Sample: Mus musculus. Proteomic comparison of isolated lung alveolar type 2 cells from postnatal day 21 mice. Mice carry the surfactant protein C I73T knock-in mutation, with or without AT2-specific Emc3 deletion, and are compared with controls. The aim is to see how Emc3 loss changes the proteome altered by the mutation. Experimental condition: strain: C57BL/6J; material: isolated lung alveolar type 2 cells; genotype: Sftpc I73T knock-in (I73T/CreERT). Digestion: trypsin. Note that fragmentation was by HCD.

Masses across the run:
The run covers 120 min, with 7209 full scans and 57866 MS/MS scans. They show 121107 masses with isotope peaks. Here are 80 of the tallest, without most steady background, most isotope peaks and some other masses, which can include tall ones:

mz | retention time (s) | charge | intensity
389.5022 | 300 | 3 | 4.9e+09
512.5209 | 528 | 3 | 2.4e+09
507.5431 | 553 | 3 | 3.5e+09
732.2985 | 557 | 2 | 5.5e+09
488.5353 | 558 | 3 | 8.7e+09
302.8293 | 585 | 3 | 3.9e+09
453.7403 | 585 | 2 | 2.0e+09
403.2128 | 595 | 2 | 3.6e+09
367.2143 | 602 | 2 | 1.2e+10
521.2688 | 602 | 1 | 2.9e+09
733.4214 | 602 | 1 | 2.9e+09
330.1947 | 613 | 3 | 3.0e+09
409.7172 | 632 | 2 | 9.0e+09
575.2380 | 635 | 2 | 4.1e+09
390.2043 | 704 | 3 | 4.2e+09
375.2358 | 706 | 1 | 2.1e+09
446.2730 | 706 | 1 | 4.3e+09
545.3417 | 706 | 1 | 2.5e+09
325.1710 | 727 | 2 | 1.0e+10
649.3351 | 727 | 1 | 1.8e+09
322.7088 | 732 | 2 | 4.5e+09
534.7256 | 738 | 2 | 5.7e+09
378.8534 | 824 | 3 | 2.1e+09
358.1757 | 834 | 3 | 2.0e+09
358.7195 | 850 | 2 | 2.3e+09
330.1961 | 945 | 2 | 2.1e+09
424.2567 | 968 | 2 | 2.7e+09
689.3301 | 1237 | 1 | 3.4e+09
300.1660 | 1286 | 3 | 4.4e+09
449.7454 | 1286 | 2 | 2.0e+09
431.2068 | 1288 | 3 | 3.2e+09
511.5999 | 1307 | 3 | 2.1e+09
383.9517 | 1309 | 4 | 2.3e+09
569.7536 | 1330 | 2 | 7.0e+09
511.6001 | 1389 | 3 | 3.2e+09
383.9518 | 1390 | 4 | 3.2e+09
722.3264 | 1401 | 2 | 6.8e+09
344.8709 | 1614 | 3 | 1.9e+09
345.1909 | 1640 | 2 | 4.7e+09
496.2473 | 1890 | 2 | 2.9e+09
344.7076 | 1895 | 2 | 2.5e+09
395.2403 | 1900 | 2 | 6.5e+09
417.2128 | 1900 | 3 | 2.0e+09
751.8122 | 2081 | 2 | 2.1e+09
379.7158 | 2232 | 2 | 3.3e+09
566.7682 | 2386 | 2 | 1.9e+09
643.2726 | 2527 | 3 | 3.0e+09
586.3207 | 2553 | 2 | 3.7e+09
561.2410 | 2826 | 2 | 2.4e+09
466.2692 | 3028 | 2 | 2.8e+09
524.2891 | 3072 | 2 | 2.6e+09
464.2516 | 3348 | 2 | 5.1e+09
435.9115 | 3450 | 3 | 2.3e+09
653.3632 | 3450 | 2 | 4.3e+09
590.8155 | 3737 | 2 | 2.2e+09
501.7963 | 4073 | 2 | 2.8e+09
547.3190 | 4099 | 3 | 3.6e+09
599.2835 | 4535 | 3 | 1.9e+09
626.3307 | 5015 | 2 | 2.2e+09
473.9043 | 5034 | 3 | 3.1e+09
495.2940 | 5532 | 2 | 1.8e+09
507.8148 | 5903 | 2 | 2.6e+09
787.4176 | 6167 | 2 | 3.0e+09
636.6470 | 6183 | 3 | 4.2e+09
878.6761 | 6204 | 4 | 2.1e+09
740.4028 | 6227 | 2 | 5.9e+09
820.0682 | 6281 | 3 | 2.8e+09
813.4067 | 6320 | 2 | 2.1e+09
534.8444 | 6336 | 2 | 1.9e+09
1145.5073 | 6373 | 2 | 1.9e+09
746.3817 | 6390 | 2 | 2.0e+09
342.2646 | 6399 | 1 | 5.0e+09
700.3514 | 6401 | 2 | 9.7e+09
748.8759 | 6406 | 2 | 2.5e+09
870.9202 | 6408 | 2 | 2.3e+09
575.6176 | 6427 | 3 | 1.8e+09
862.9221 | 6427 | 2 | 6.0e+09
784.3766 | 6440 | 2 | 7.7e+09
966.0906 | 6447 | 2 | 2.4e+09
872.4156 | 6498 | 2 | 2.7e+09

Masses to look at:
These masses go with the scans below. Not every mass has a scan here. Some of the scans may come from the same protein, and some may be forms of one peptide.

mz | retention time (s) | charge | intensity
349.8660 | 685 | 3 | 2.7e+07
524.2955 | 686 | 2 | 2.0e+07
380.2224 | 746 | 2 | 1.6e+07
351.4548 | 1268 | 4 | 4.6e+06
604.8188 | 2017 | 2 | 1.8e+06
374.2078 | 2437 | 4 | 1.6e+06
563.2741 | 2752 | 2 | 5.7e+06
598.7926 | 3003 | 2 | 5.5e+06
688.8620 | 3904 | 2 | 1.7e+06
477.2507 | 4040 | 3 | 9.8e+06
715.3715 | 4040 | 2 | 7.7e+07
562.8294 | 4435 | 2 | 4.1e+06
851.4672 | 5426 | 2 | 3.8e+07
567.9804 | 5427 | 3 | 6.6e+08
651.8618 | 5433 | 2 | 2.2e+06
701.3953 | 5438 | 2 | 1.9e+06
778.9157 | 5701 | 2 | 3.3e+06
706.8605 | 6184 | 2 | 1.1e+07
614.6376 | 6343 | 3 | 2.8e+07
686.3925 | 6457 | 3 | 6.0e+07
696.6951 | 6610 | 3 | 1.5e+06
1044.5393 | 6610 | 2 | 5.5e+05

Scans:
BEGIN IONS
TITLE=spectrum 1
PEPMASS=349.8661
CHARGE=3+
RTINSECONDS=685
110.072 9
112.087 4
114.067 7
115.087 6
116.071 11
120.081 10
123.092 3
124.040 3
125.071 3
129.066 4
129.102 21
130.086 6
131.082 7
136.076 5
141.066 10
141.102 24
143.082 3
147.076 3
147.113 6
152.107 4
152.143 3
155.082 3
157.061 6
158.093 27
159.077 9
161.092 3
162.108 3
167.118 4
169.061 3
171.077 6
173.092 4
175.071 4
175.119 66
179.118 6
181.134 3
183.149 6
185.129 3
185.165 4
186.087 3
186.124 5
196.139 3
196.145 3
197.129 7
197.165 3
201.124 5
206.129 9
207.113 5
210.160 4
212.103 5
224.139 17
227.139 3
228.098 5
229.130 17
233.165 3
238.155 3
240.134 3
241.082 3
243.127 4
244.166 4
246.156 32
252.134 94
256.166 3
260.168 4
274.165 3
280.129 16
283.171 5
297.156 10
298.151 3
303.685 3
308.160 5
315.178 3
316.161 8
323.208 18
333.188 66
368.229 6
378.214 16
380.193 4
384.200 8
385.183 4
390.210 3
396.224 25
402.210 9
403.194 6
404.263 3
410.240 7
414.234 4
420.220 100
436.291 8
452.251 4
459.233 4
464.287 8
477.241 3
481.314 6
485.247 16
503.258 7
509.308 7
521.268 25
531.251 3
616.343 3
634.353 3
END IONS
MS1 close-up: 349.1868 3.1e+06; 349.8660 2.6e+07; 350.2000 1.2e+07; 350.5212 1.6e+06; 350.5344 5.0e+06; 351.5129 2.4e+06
Ranking: {"ASRSTVDLAK": "very likely, 90%"}
Peak assignments: imm. R-NH3 (112.087) | y1-H2O (129.102) | y1-NH3 (130.086) | a2 (131.082) | b2-H2O (141.066) | y1 (147.113) | b3^2+ (158.093) | b2 (159.077) | y2-NH3 (201.124) | b5-H2O^2+ (243.127) | b5^2+ (252.134) | b3-NH3 (298.151) | b3 (315.178) | b4-H2O (384.200) | b4-NH3 (385.183) | b4 (402.210) | b5-H2O (485.247) | b5 (503.258)

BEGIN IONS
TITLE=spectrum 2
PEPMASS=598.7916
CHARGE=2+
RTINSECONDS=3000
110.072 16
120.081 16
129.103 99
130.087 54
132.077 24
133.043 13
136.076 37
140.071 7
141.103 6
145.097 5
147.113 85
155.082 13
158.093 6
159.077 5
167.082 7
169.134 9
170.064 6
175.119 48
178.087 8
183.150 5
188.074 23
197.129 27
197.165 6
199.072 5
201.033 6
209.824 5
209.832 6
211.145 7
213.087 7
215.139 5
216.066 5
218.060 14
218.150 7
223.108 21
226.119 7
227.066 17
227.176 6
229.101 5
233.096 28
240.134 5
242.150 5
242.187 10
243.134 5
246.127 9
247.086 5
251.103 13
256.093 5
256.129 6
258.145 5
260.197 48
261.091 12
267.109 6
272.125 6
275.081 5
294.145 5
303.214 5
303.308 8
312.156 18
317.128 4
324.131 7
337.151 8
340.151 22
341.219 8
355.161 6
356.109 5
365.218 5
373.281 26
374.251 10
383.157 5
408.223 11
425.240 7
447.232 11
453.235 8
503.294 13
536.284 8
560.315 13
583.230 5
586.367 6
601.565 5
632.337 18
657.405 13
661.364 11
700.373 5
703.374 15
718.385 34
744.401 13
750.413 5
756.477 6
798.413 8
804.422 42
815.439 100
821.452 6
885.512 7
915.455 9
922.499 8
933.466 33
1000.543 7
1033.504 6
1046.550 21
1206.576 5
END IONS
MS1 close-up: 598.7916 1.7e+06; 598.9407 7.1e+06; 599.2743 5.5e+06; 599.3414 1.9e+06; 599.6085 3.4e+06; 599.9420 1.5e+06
Ranking: {"YSMPGTLNSRA": "near certain, 99%"}
Peak assignments: imm. Y (136.076) | a2 (223.108) | b2 (251.103) | PGT internal (256.129) | y8^2+ (408.223) | y4 (447.232) | y5 (560.315) | y6 (661.364) | y7-H2O (700.373) | y7 (718.385) | y8-NH3 (798.413) | y8 (815.439) | y10 (1033.504)

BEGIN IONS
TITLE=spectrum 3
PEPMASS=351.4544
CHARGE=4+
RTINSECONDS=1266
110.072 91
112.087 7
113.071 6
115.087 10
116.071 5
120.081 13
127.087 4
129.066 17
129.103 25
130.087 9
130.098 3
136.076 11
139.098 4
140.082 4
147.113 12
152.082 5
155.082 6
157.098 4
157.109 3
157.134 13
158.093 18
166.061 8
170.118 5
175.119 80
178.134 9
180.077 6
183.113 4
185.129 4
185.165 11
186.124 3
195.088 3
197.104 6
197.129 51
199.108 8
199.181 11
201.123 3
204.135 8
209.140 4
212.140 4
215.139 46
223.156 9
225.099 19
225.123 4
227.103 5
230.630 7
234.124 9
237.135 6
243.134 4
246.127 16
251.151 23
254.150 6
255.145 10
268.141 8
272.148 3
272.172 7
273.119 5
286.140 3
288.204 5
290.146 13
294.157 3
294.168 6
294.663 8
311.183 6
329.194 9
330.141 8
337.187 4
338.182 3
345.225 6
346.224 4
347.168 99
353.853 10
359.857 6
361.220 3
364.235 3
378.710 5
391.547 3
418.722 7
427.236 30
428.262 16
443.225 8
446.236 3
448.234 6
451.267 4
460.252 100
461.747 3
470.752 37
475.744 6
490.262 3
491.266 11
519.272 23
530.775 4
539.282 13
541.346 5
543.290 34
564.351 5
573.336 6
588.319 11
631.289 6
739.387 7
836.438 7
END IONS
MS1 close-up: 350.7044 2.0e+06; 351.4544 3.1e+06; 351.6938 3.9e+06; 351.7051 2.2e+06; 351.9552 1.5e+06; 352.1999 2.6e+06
Ranking: {"VLLHSPGRPSSPR": "near certain, 99%"}
Peak assignments: imm. H (110.072) | imm. R-NH3 (112.087) | y1-H2O (157.109) | y1-NH3 (158.093) | y1 (175.119) | a2 (185.165) | y2-NH3 (255.145) | y5^2+ (272.148) | y2 (272.172) | PGR internal (311.183) | LHS internal (338.182) | y10^3+ (359.857) | LLH internal (364.235) | y7^2+ (378.710) | y8-NH3^2+ (418.722) | y8^2+ (427.236) | y4 (446.236) | LLHS internal (451.267) | y9-H2O^2+ (461.747) | y9^2+ (470.752) | y10^2+ (539.282) | y5 (543.290) | y7-NH3 (739.387) | y8-NH3 (836.438)

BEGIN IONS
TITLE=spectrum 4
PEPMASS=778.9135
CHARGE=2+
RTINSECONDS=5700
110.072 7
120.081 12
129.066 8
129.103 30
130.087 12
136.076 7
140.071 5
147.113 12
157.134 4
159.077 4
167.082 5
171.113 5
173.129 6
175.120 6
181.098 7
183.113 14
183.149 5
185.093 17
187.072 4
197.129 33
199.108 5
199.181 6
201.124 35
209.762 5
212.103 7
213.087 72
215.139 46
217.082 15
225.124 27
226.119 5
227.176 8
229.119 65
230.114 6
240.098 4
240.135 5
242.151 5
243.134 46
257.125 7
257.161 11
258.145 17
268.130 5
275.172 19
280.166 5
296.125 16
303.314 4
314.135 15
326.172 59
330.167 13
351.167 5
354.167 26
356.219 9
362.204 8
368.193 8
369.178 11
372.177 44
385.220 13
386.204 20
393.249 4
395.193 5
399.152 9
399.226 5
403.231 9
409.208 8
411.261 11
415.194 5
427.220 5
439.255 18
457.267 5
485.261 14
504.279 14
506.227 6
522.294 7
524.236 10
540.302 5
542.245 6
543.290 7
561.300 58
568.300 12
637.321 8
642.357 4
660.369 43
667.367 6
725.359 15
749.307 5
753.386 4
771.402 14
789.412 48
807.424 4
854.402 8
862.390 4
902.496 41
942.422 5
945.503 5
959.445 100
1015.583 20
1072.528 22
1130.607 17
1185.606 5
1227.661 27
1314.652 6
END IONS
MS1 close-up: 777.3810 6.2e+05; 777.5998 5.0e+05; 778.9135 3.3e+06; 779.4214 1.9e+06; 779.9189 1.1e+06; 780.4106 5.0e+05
Ranking: {"LDTPDLLEVGTQQK": "near certain, 99%"}
Peak assignments: y1-H2O (129.103) | y1-NH3 (130.087) | y1 (147.113) | a2 (201.124) | b2 (229.119) | y2-H2O (257.161) | y2-NH3 (258.145) | y2 (275.172) | DTP-H2O internal (296.125) | DTP internal (314.135) | PDL internal (326.172) | b3 (330.167) | LLE internal (356.219) | y3-H2O (385.220) | y3-NH3 (386.204) | a4 (399.226) | y3 (403.231) | b4-H2O (409.208) | GTQQ internal (415.194) | b4 (427.220) | PDLL internal (439.255) | y4 (504.279) | b5-H2O (524.236) | b5 (542.245) | y5-H2O (543.290) | y5 (561.300) | PDLLE internal (568.300) | b6-H2O (637.321) | y6-H2O (642.357) | y6 (660.369) | PDLLEV internal (667.367) | y7-H2O (771.402) | y7 (789.412) | y8 (902.496) | y9 (1015.583) | y10 (1130.607) | y11 (1227.661)

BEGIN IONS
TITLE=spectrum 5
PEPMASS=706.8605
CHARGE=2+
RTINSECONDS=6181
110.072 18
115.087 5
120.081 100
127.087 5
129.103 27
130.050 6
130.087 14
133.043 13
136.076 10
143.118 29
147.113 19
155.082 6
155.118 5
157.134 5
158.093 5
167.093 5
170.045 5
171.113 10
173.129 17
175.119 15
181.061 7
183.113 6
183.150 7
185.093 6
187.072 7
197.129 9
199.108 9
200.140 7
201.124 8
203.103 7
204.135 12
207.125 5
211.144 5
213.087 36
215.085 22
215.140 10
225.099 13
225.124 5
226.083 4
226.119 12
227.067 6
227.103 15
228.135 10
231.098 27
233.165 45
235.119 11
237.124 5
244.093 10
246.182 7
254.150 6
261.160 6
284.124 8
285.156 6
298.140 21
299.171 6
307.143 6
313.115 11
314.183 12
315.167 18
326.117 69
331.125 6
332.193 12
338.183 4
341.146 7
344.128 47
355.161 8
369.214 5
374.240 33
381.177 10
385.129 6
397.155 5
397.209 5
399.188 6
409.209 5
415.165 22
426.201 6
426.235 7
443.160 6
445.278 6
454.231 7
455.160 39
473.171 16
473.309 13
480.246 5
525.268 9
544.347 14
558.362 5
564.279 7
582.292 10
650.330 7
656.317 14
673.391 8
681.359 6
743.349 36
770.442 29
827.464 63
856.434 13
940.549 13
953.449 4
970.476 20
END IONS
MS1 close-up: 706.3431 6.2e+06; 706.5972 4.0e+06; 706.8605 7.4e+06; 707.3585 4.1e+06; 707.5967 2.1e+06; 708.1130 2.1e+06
Ranking: {"C(+39.99)VTELGPEAVGAVK": "likely, 70%"}
Peak assignments: y1-H2O (129.103) | y1-NH3 (130.087) | y1 (147.113) | a2 (215.085) | AVG internal (228.135) | y2 (246.182) | GPE internal (284.124) | PEA internal (298.140) | AVGA internal (299.171) | b3-H2O (326.117) | b3 (344.128) | GPEA internal (355.161) | y4 (374.240) | ELGP internal (397.209) | PEAVG internal (454.231) | b4-H2O (455.160) | b4 (473.171) | y5 (473.309) | PEAVGA internal (525.268) | y6 (544.347) | y7 (673.391) | y8 (770.442) | y9 (827.464) | y10 (940.549)

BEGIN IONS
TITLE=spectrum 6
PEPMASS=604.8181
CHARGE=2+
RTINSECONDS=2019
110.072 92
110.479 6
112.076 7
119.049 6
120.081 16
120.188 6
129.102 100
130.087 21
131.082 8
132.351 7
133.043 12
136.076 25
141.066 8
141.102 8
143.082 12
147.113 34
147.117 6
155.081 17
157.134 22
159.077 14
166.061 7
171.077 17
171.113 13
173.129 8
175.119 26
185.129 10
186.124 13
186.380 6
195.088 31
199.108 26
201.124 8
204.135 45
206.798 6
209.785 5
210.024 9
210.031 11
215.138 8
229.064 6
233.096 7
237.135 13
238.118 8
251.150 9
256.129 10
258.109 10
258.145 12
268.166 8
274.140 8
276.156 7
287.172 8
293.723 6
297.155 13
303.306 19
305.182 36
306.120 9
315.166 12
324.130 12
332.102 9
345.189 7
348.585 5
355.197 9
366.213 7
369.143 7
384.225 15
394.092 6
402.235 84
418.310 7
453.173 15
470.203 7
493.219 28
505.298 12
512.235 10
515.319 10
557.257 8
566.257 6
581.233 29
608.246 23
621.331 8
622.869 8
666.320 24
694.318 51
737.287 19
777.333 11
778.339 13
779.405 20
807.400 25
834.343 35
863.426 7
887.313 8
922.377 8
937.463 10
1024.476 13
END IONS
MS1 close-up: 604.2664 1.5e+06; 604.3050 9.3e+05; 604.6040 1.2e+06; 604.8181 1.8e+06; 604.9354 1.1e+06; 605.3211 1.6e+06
Ranking: {"HGEEQLIPTGK": "near certain, 99%"}
Peak assignments: imm. H (110.072) | y1-H2O (129.102) | y1-NH3 (130.087) | y1 (147.113) | y2-H2O (186.124) | b2 (195.088) | y2 (204.135) | PTG-H2O internal (238.118) | PTG internal (256.129) | y3-H2O (287.172) | y3 (305.182) | b3-H2O (306.120) | b3 (324.130) | y4-H2O (384.225) | y4 (402.235) | b4 (453.173) | y5 (515.319) | b5 (581.233) | a6 (666.320) | b6 (694.318) | a7 (779.405) | b7 (807.400)
Apparently also in the isolation window: KNC(+57.02)GYPGISPEDC(+57.02)ASR (3+, m/z 604.27): y1 (175.119) | y4 (493.219) | y5 (608.246) | y6 (737.287) | b7 (777.333) | y7 (834.343)

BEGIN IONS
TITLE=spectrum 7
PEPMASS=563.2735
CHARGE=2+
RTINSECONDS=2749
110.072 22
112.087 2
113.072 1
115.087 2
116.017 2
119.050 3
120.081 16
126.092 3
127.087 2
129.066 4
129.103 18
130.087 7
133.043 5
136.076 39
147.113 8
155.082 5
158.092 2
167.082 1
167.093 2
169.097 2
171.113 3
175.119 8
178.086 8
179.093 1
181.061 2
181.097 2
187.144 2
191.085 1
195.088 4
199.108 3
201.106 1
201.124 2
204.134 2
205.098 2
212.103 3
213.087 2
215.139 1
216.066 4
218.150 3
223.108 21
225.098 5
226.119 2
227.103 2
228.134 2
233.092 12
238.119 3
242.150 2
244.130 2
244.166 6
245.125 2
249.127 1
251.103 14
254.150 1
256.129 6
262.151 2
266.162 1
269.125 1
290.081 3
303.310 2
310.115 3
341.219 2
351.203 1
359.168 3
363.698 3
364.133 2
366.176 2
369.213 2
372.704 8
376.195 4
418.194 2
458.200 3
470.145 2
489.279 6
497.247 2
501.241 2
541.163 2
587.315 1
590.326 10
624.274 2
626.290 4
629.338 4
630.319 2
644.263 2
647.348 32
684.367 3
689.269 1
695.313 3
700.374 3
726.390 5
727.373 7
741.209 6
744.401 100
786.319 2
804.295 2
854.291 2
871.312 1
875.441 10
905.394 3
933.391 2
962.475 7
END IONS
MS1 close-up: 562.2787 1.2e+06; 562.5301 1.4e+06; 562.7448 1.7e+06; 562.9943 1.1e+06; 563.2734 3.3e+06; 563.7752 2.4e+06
Compared with scan 2, this peptide measures about 71.04 Da lighter. Recurring here: that scan's b2. Shifted by that mass: scan 2's y4 to 376.195 (y3 here), y5 to 489.279 (y4 here), y6 to 590.326 (y5 here), y7 to 647.348 (y6 here), y8 to 744.401 (y7 here).
Ranking: {"YSMPGTLNSR": "near certain, 99%"}
Peak assignments: imm. R-NH3 (112.087) | PG-CO internal (127.087) | imm. Y (136.076) | PG internal (155.082) | y1-NH3 (158.092) | y1 (175.119) | TL-CO internal (187.144) | TL internal (215.139) | a2 (223.108) | LN internal (228.134) | b2-H2O (233.092) | PGT-H2O internal (238.119) | y2-NH3 (245.125) | b2 (251.103) | PGT internal (256.129) | y2 (262.151) | y3-NH3 (359.168) | y7-H2O^2+ (363.698) | b3-H2O (364.133) | PGTL internal (369.213) | y7^2+ (372.704) | y3 (376.195) | y4 (489.279) | y5 (590.326) | y6-H2O (629.338) | y6-NH3 (630.319) | y6 (647.348) | y7-H2O (726.390) | y7-NH3 (727.373) | y7 (744.401) | y8 (875.441) | y9 (962.475)

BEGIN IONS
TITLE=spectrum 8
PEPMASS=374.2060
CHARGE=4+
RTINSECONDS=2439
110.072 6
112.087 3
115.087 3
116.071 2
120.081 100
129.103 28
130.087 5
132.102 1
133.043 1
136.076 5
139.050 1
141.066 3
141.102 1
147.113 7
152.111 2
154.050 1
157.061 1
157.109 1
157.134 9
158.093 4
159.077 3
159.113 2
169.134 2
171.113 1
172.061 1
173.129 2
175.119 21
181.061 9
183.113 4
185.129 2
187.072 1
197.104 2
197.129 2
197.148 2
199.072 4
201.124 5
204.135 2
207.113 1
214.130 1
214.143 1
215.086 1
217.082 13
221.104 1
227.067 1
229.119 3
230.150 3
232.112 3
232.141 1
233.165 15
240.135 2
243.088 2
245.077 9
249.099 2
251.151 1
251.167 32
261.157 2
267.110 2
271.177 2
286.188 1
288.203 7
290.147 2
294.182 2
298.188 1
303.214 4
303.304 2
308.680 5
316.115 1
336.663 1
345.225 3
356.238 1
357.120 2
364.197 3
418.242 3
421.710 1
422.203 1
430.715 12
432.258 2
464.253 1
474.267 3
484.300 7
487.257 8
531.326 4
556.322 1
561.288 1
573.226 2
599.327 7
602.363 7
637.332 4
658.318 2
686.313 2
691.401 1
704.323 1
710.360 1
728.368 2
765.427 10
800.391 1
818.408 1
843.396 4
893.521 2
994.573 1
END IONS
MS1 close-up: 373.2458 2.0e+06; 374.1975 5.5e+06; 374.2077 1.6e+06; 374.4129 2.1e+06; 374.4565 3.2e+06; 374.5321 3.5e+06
Ranking: {"ALDEATKYALDRK": "very likely, 90%"}
Peak assignments: imm. R-NH3 (112.087) | y1-H2O (129.103) | y1-NH3 (130.087) | imm. Y (136.076) | y1 (147.113) | y2^2+ (152.111) | a2 (157.134) | b2 (185.129) | y2-NH3 (286.188) | y2 (303.214) | y3 (418.242) | y4 (531.326) | y5 (602.363) | y6 (765.427) | y7 (893.521) | y8 (994.573)

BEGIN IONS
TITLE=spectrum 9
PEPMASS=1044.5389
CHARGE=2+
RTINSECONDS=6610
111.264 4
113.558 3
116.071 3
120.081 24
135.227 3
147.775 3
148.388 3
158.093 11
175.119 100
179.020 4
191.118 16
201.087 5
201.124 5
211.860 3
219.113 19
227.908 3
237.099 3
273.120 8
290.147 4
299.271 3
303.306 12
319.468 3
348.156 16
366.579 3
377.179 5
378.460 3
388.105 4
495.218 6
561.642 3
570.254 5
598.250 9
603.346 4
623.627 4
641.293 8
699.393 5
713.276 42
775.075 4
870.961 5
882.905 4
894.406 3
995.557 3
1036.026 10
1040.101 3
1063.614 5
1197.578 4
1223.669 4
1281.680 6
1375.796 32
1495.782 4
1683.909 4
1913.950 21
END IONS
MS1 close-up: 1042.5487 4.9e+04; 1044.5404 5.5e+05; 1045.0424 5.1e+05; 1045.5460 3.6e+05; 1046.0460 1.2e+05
Ranking: {"FAEVEDVVNSILFLLSDR, carrying a sodium ion in place of a proton (+21.982 Da) at an undetermined site": "very likely, 90%"}
Peak assignments: imm. F (120.081) | y1-NH3 (158.093) | y1 (175.119) | a2 (191.118) | AE internal (201.087) | SI internal (201.124) | b2 (219.113) | y2-NH3 (273.120) | y2 (290.147) | b3 (348.156) | y3 (377.179) | a5 (570.254) | b5 (598.250) | y5 (603.346) | b6 (713.276) | y15^2+ (870.961) | prec-NH3^2+ (1036.026) | y9 (1063.614) | y12 (1375.796) | b17 (1913.950)

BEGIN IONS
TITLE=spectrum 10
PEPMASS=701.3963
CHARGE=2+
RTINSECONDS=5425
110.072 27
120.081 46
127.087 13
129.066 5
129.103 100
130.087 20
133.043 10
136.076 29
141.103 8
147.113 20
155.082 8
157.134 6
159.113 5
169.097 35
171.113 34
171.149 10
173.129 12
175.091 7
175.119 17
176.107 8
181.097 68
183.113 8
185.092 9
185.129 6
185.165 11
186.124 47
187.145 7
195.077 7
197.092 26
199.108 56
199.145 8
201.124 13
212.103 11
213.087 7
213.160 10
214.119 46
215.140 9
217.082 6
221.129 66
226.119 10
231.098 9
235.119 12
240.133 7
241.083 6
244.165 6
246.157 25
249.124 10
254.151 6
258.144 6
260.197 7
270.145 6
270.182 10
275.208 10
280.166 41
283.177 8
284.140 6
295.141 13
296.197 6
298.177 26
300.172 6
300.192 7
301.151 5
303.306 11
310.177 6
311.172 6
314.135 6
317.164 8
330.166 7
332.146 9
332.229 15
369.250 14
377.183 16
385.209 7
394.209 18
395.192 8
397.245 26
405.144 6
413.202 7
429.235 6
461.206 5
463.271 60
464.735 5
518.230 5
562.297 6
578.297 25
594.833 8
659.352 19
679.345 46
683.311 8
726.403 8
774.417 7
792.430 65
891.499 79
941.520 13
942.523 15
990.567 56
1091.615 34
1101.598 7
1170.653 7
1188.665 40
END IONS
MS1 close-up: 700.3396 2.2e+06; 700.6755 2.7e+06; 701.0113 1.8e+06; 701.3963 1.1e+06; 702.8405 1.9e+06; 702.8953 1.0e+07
Ranking: {"VNPTVVLTDMGKK": "near certain, 99%"}
Peak assignments: y1-H2O (129.103) | y1-NH3 (130.087) | y1 (147.113) | a2 (186.124) | b2-NH3 (197.092) | b2 (214.119) | y2 (275.208) | PTV-H2O internal (280.166) | a3 (283.177) | PTV internal (298.177) | TVV internal (300.192) | b3 (311.172) | MGK internal (317.164) | LTD internal (330.166) | y3 (332.229) | b4-H2O (394.209) | b4-NH3 (395.192) | PTVV internal (397.245) | TDMG internal (405.144) | VLTD internal (429.235) | LTDM internal (461.206) | y4 (463.271) | y5 (578.297) | y11^2+ (594.833) | y6 (679.345) | y7-H2O (774.417) | y7 (792.430) | y8 (891.499) | y9 (990.567) | y10 (1091.615) | y11-H2O (1170.653) | y11 (1188.665)

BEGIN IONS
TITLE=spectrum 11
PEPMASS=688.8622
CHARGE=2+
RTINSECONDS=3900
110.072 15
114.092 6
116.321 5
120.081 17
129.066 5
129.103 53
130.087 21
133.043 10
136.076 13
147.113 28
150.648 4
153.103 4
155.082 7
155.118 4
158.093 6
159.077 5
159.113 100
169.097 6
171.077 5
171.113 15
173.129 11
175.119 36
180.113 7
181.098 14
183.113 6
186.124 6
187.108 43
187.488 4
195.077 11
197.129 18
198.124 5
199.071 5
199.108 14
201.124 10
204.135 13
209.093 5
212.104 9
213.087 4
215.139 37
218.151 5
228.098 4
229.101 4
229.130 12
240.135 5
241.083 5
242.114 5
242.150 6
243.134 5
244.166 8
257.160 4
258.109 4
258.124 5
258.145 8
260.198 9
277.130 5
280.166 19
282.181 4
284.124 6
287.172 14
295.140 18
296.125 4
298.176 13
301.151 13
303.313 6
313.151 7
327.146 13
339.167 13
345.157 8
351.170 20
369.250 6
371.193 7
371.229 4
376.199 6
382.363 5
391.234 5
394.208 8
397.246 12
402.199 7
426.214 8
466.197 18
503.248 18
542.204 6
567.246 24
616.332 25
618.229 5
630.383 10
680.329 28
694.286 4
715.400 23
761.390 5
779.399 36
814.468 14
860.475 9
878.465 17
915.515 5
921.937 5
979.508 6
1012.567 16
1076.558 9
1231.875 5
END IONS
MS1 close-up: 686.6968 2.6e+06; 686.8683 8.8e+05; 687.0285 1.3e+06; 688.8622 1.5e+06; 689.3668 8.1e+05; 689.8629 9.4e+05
Ranking: {"SVNPTVVLTDM(+15.99)GK": "near certain, 99%"}
Peak assignments: y1-H2O (129.103) | y1-NH3 (130.087) | y1 (147.113) | a2 (159.113) | b2-H2O (169.097) | y2-H2O (186.124) | b2 (187.108) | y2 (204.135) | PTV-H2O internal (280.166) | b3-NH3 (284.124) | y3-CH4SO (287.172) | NPT-H2O internal (295.140) | PTV internal (298.176) | b3 (301.151) | NPT internal (313.151) | y3 (351.170) | PTVV internal (397.246) | y4-CH4SO (402.199) | y4 (466.197) | y5-CH4SO (503.248) | y5 (567.246) | y6-CH4SO (616.332) | y6 (680.329) | y7-CH4SO (715.400) | y7-H2O (761.390) | y7 (779.399) | y8-CH4SO (814.468) | y8 (878.465) | y9-CH4SO (915.515) | y9 (979.508) | y10-CH4SO (1012.567) | y10 (1076.558)

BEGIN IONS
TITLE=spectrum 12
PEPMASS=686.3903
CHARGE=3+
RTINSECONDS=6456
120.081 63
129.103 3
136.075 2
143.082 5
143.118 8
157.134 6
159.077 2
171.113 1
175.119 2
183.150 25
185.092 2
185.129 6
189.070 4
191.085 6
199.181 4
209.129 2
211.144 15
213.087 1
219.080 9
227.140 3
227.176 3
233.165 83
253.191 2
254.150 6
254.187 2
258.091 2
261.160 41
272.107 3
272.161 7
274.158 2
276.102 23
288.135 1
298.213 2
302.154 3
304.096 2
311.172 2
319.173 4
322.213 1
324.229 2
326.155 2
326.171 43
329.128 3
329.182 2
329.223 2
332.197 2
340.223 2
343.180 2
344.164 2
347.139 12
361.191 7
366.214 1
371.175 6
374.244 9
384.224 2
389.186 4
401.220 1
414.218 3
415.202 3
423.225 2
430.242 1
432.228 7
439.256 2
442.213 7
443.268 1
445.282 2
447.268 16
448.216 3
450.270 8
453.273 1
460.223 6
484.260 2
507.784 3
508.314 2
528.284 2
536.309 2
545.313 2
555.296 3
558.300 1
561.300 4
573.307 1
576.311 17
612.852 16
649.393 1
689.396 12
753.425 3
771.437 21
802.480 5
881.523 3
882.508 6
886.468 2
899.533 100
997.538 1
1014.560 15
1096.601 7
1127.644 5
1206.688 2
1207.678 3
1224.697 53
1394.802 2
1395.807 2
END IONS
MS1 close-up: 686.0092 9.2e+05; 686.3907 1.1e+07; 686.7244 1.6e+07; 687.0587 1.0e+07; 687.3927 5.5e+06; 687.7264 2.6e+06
Ranking: {"FILASMGIPLDPLIEGSRK": "near certain, 99%"}
Peak assignments: imm. F (120.081) | y1-H2O (129.103) | GI-CO internal (143.118) | LA-CO internal (157.134) | AS internal (159.077) | GI internal (171.113) | IP-CO internal (183.150) | DP-CO internal (185.092) | LA internal (185.129) | MG internal (189.070) | SM-CO internal (191.085) | IL-CO internal (199.181) | IP internal (211.144) | DP internal (213.087) | SM internal (219.080) | IL internal (227.176) | a2 (233.165) | LAS-H2O internal (254.150) | SMG-H2O internal (258.091) | b2 (261.160) | LAS internal (272.161) | SMG internal (276.102) | ILA internal (298.213) | MGI internal (302.154) | IPL internal (324.229) | PLD internal (326.171) | ASMG internal (347.139) | b3 (374.244) | SMGI internal (389.186) | PLDP internal (423.225) | y4-NH3 (430.242) | IPLD internal (439.256) | b4 (445.282) | y4 (447.268) | y8^2+ (450.270) | PLIE internal (453.273) | y9^2+ (507.784) | PLDPL internal (536.309) | y5-H2O (558.300) | y5 (576.311) | y11^2+ (612.852) | PLDPLI internal (649.393) | y6 (689.396) | y7 (802.480) | y8-H2O (881.523) | y8-NH3 (882.508) | y8 (899.533) | y9-NH3 (997.538) | y9 (1014.560) | y10 (1127.644) | y11-H2O (1206.688) | y11-NH3 (1207.678) | y11 (1224.697) | y13 (1394.802) | y13 M+1 (1395.807)

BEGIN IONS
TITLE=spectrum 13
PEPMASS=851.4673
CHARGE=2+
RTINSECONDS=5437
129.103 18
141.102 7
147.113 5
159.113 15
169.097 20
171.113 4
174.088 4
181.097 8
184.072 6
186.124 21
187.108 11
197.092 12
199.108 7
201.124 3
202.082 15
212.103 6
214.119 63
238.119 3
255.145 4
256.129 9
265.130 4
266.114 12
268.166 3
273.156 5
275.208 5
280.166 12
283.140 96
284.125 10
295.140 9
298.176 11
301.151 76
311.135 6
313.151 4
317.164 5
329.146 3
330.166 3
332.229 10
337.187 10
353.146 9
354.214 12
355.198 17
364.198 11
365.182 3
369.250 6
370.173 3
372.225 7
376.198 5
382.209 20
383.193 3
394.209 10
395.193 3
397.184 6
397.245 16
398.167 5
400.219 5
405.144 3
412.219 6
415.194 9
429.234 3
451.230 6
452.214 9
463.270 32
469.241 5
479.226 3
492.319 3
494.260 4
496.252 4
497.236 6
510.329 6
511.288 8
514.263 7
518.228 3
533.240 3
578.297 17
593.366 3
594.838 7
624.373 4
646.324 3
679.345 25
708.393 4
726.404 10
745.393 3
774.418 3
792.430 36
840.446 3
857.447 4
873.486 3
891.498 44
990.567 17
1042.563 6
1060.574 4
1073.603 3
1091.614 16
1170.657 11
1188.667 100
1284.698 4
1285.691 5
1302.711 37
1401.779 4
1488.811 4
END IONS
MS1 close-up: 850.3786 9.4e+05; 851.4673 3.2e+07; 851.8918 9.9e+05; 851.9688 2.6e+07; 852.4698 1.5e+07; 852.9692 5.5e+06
Compared with scan 10, the neutral mass is about 300.14 Da heavier. Shared peaks include that scan's y5, y6, y7, y8, y9, y10, y11 and y11^2+.
Ranking: {"VNSVNPTVVLTDMGKK": "near certain, 99%"}
Peak assignments: y1-H2O (129.103) | y1 (147.113) | SV-CO internal (159.113) | SV-H2O internal (169.097) | PT-CO internal (171.113) | NS-CO internal (174.088) | PT-H2O internal (181.097) | NS-H2O internal (184.072) | a2 (186.124) | SV internal (187.108) | b2-NH3 (197.092) | PT internal (199.108) | TV internal (201.124) | NS internal (202.082) | NP internal (212.103) | b2 (214.119) | a3 (273.156) | y2 (275.208) | PTV-H2O internal (280.166) | b3-H2O (283.140) | b3-NH3 (284.125) | NPT-H2O internal (295.140) | PTV internal (298.176) | b3 (301.151) | NPT internal (313.151) | MGK internal (317.164) | LTD internal (330.166) | y3 (332.229) | a4 (372.225) | b4-H2O (382.209) | b4-NH3 (383.193) | PTVV internal (397.245) | b4 (400.219) | TDMG internal (405.144) | VNPT internal (412.219) | NSVN internal (415.194) | VLTD internal (429.234) | y4 (463.270) | b5-H2O (496.252) | b5-NH3 (497.236) | PTVVL internal (510.329) | b5 (514.263) | y5 (578.297) | y11^2+ (594.838) | y6 (679.345) | y7-H2O (774.418) | y7 (792.430) | y8-H2O (873.486) | y8 (891.498) | y9 (990.567) | y10-H2O (1073.603) | y10 (1091.614) | y11-H2O (1170.657) | y11 (1188.667) | y12-H2O (1284.698) | y12-NH3 (1285.691) | y12 (1302.711) | y13 (1401.779) | y14 (1488.811)

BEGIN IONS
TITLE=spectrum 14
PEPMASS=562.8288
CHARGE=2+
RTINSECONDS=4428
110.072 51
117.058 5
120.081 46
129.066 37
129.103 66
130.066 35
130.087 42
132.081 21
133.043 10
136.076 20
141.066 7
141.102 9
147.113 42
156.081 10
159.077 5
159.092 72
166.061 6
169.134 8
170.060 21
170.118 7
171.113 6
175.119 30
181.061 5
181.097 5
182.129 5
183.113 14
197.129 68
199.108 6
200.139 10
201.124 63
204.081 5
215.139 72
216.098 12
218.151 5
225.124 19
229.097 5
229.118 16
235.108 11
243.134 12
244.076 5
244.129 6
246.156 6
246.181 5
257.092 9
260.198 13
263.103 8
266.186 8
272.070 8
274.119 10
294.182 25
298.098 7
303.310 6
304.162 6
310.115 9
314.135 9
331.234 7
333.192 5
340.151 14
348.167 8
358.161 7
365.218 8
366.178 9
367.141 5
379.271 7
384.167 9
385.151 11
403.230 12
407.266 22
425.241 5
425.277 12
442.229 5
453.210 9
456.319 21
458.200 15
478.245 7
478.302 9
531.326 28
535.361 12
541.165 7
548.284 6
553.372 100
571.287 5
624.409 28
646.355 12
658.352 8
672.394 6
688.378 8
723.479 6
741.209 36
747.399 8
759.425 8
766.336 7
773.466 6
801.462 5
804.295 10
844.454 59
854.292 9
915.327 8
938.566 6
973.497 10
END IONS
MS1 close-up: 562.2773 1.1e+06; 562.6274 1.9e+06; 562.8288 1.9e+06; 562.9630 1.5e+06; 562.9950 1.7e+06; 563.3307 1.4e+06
Ranking: {"WSQVAPPVLK": "near certain, 99%"}
Peak assignments: y1-H2O (129.103) | y1-NH3 (130.087) | y1 (147.113) | imm. W (159.092) | y2 (260.198) | b2 (274.119) | PPV internal (294.182) | VAPP internal (365.218) | b3-H2O (384.167) | b3-NH3 (385.151) | PPVL internal (407.266) | y4 (456.319) | y5 (553.372) | y6 (624.409) | y7 (723.479) | y9 (938.566)
Apparently also in the isolation window: EIEIDIEPTDKVER (3+, m/z 562.63): y1 (175.119) | b2 (243.134) | y2 (304.162) | y3 (403.230) | y4 (531.326) | y5 (646.355) | y6 (747.399) | y7 (844.454) | y8 (973.497)

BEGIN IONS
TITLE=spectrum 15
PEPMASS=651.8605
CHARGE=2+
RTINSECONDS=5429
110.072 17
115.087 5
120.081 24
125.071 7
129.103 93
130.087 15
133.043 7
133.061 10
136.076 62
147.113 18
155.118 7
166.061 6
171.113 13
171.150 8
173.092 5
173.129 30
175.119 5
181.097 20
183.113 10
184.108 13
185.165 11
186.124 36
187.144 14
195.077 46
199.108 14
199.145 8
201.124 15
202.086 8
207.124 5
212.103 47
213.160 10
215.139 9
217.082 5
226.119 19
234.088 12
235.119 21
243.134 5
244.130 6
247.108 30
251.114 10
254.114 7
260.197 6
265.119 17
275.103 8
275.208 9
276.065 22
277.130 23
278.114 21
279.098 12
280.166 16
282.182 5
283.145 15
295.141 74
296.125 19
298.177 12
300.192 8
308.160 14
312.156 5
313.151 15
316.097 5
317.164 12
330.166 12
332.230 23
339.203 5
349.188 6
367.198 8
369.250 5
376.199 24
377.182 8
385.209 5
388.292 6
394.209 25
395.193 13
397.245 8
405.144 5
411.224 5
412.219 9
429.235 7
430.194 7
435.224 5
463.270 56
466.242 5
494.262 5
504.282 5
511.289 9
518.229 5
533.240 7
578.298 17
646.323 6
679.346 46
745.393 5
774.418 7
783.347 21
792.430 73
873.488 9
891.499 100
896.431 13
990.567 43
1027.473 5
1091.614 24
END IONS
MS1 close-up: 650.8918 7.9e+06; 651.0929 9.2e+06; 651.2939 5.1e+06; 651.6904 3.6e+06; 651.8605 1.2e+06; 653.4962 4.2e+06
Against scan 10, the neutral mass is about 99.07 Da lighter. The peaks in common include that scan's y3, y4, y5, y6, y7, y8, y9 and y10. Shifted by that mass: that scan's b3 to 212.103 (b2 here).
Ranking: {"NPTVVLTDMGKK": "near certain, 99%"}
Peak assignments: y1-H2O (129.103) | y1-NH3 (130.087) | y1 (147.113) | PT-CO internal (171.113) | VV-CO internal (171.150) | TV-CO internal (173.129) | PT-H2O internal (181.097) | TV-H2O internal (183.113) | a2 (184.108) | VL-CO internal (185.165) | GK internal (186.124) | LT-CO internal (187.144) | b2-NH3 (195.077) | PT internal (199.108) | VV internal (199.145) | TV internal (201.124) | b2 (212.103) | VL internal (213.160) | LT internal (215.139) | TD internal (217.082) | y2 (275.208) | PTV-H2O internal (280.166) | TVV-H2O internal (282.182) | b3-H2O (295.141) | b3-NH3 (296.125) | PTV internal (298.177) | TVV internal (300.192) | LTD-H2O internal (312.156) | b3 (313.151) | MGK internal (317.164) | LTD internal (330.166) | y3 (332.230) | b4-H2O (394.209) | b4-NH3 (395.193) | PTVV internal (397.245) | TDMG internal (405.144) | b4 (412.219) | VLTD internal (429.235) | y4 (463.270) | b5-NH3 (494.262) | b5 (511.289) | y5 (578.298) | y6 (679.346) | y7-H2O (774.418) | y7 (792.430) | y8-H2O (873.488) | y8 (891.499) | y9 (990.567) | y10 (1091.614)

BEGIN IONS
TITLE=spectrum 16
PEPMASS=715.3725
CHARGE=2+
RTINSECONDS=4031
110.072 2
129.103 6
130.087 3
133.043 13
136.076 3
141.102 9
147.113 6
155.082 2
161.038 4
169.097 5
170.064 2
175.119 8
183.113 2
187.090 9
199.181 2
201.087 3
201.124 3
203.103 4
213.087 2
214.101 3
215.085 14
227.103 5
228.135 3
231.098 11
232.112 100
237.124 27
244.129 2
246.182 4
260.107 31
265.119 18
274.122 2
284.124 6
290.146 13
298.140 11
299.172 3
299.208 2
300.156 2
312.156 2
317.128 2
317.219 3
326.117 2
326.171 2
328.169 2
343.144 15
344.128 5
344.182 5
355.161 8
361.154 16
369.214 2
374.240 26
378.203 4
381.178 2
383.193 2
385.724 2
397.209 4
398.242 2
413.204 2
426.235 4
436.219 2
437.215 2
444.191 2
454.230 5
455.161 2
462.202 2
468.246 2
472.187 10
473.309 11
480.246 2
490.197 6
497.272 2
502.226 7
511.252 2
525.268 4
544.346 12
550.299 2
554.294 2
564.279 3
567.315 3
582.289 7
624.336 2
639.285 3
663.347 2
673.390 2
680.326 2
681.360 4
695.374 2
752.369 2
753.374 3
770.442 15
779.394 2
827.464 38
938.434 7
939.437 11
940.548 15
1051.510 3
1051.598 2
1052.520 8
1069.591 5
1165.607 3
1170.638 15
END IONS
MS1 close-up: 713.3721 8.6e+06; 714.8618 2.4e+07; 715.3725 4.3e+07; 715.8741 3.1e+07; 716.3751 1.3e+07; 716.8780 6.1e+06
Ranking: {"C(+57.02)VTELGPEAVGAVK": "near certain, 99%"}
Peak assignments: y1-H2O (129.103) | y1-NH3 (130.087) | a1 (133.043) | y1 (147.113) | GP internal (155.082) | VT-H2O internal (183.113) | EA internal (201.087) | VT internal (201.124) | TE-CO internal (203.103) | TE-H2O internal (213.087) | PE internal (227.103) | AVG internal (228.135) | TE internal (231.098) | a2 (232.112) | y2 (246.182) | b2 (260.107) | GPE internal (284.124) | PEA internal (298.140) | AVGA internal (299.172) | y3-H2O (299.208) | ELG internal (300.156) | y3 (317.219) | TEL-H2O internal (326.171) | b3-H2O (343.144) | TEL internal (344.182) | GPEA internal (355.161) | b3 (361.154) | y4 (374.240) | y8^2+ (385.724) | ELGP internal (397.209) | PEAVG internal (454.230) | a4 (462.202) | b4-H2O (472.187) | y5 (473.309) | b4 (490.197) | PEAVGA internal (525.268) | y6 (544.346) | y7 (673.390) | y8 (770.442) | y9 (827.464) | y10 (940.548) | y11 (1069.591) | y12 (1170.638)

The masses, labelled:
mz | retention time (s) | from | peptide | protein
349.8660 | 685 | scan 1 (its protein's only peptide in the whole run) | ASRSTVDLAK | Znf330 (rests on one peptide)
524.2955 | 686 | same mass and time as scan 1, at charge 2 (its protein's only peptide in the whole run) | ASRSTVDLAK | Znf330 (rests on one peptide)
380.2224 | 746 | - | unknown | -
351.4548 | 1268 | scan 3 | VLLHSPGRPSSPR | Pdlim2
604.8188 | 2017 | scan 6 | HGEEQLIPTGK | Erich3
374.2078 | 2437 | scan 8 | ALDEATKYALDRK | Acadm
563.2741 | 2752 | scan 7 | YSMPGTLNSR | Pdlim2
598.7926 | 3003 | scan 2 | YSMPGTLNSRA | Pdlim2
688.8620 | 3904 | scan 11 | SVNPTVVLTDM(+15.99)GK | Cbr2
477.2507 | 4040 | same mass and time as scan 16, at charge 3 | C(+57.02)VTELGPEAVGAVK | Scgb3a1
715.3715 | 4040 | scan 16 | C(+57.02)VTELGPEAVGAVK | Scgb3a1
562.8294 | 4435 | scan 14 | WSQVAPPVLK | Emc1
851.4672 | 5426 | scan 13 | VNSVNPTVVLTDMGKK | Cbr2
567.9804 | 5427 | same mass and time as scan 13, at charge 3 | VNSVNPTVVLTDMGKK | Cbr2
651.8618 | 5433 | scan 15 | NPTVVLTDMGKK | Cbr2
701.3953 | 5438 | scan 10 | VNPTVVLTDMGKK | Cbr2
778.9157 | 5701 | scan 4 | LDTPDLLEVGTQQK | Icam1
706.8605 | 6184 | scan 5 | C(+39.99)VTELGPEAVGAVK (uncertain) | Scgb3a1, if the peptide is right
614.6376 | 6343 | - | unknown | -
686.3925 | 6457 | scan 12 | FILASMGIPLDPLIEGSRK | Scgb3a1
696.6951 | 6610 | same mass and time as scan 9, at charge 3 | FAEVEDVVNSILFLLSDR and a sodium ion in place of a proton (+21.982 Da), position not fixed by the fragments | Cbr2
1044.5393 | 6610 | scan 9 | FAEVEDVVNSILFLLSDR with a sodium ion in place of a proton (+21.982 Da) (unlocalised) | Cbr2

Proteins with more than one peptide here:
- Scans 2, 3 and 7: 3 peptides of PDZ and LIM domain protein 2 (Pdlim2, Q8R1G6). These scans cover residues 195-207 and 339-349 of its 349 residues.
- Scans 9, 10, 11, 13 and 15: 5 peptides of Carbonyl reductase [NADPH] 2 (Cbr2, P08074). These scans cover residues 174-189 and 209-226 of its 244 residues.
- Scans 12 and 16: 2 peptides of Secretoglobin family 3A member 1 (Scgb3a1, Q920D7). These scans cover residues 62-94 of its 104 residues. Scan 5 may belong here too.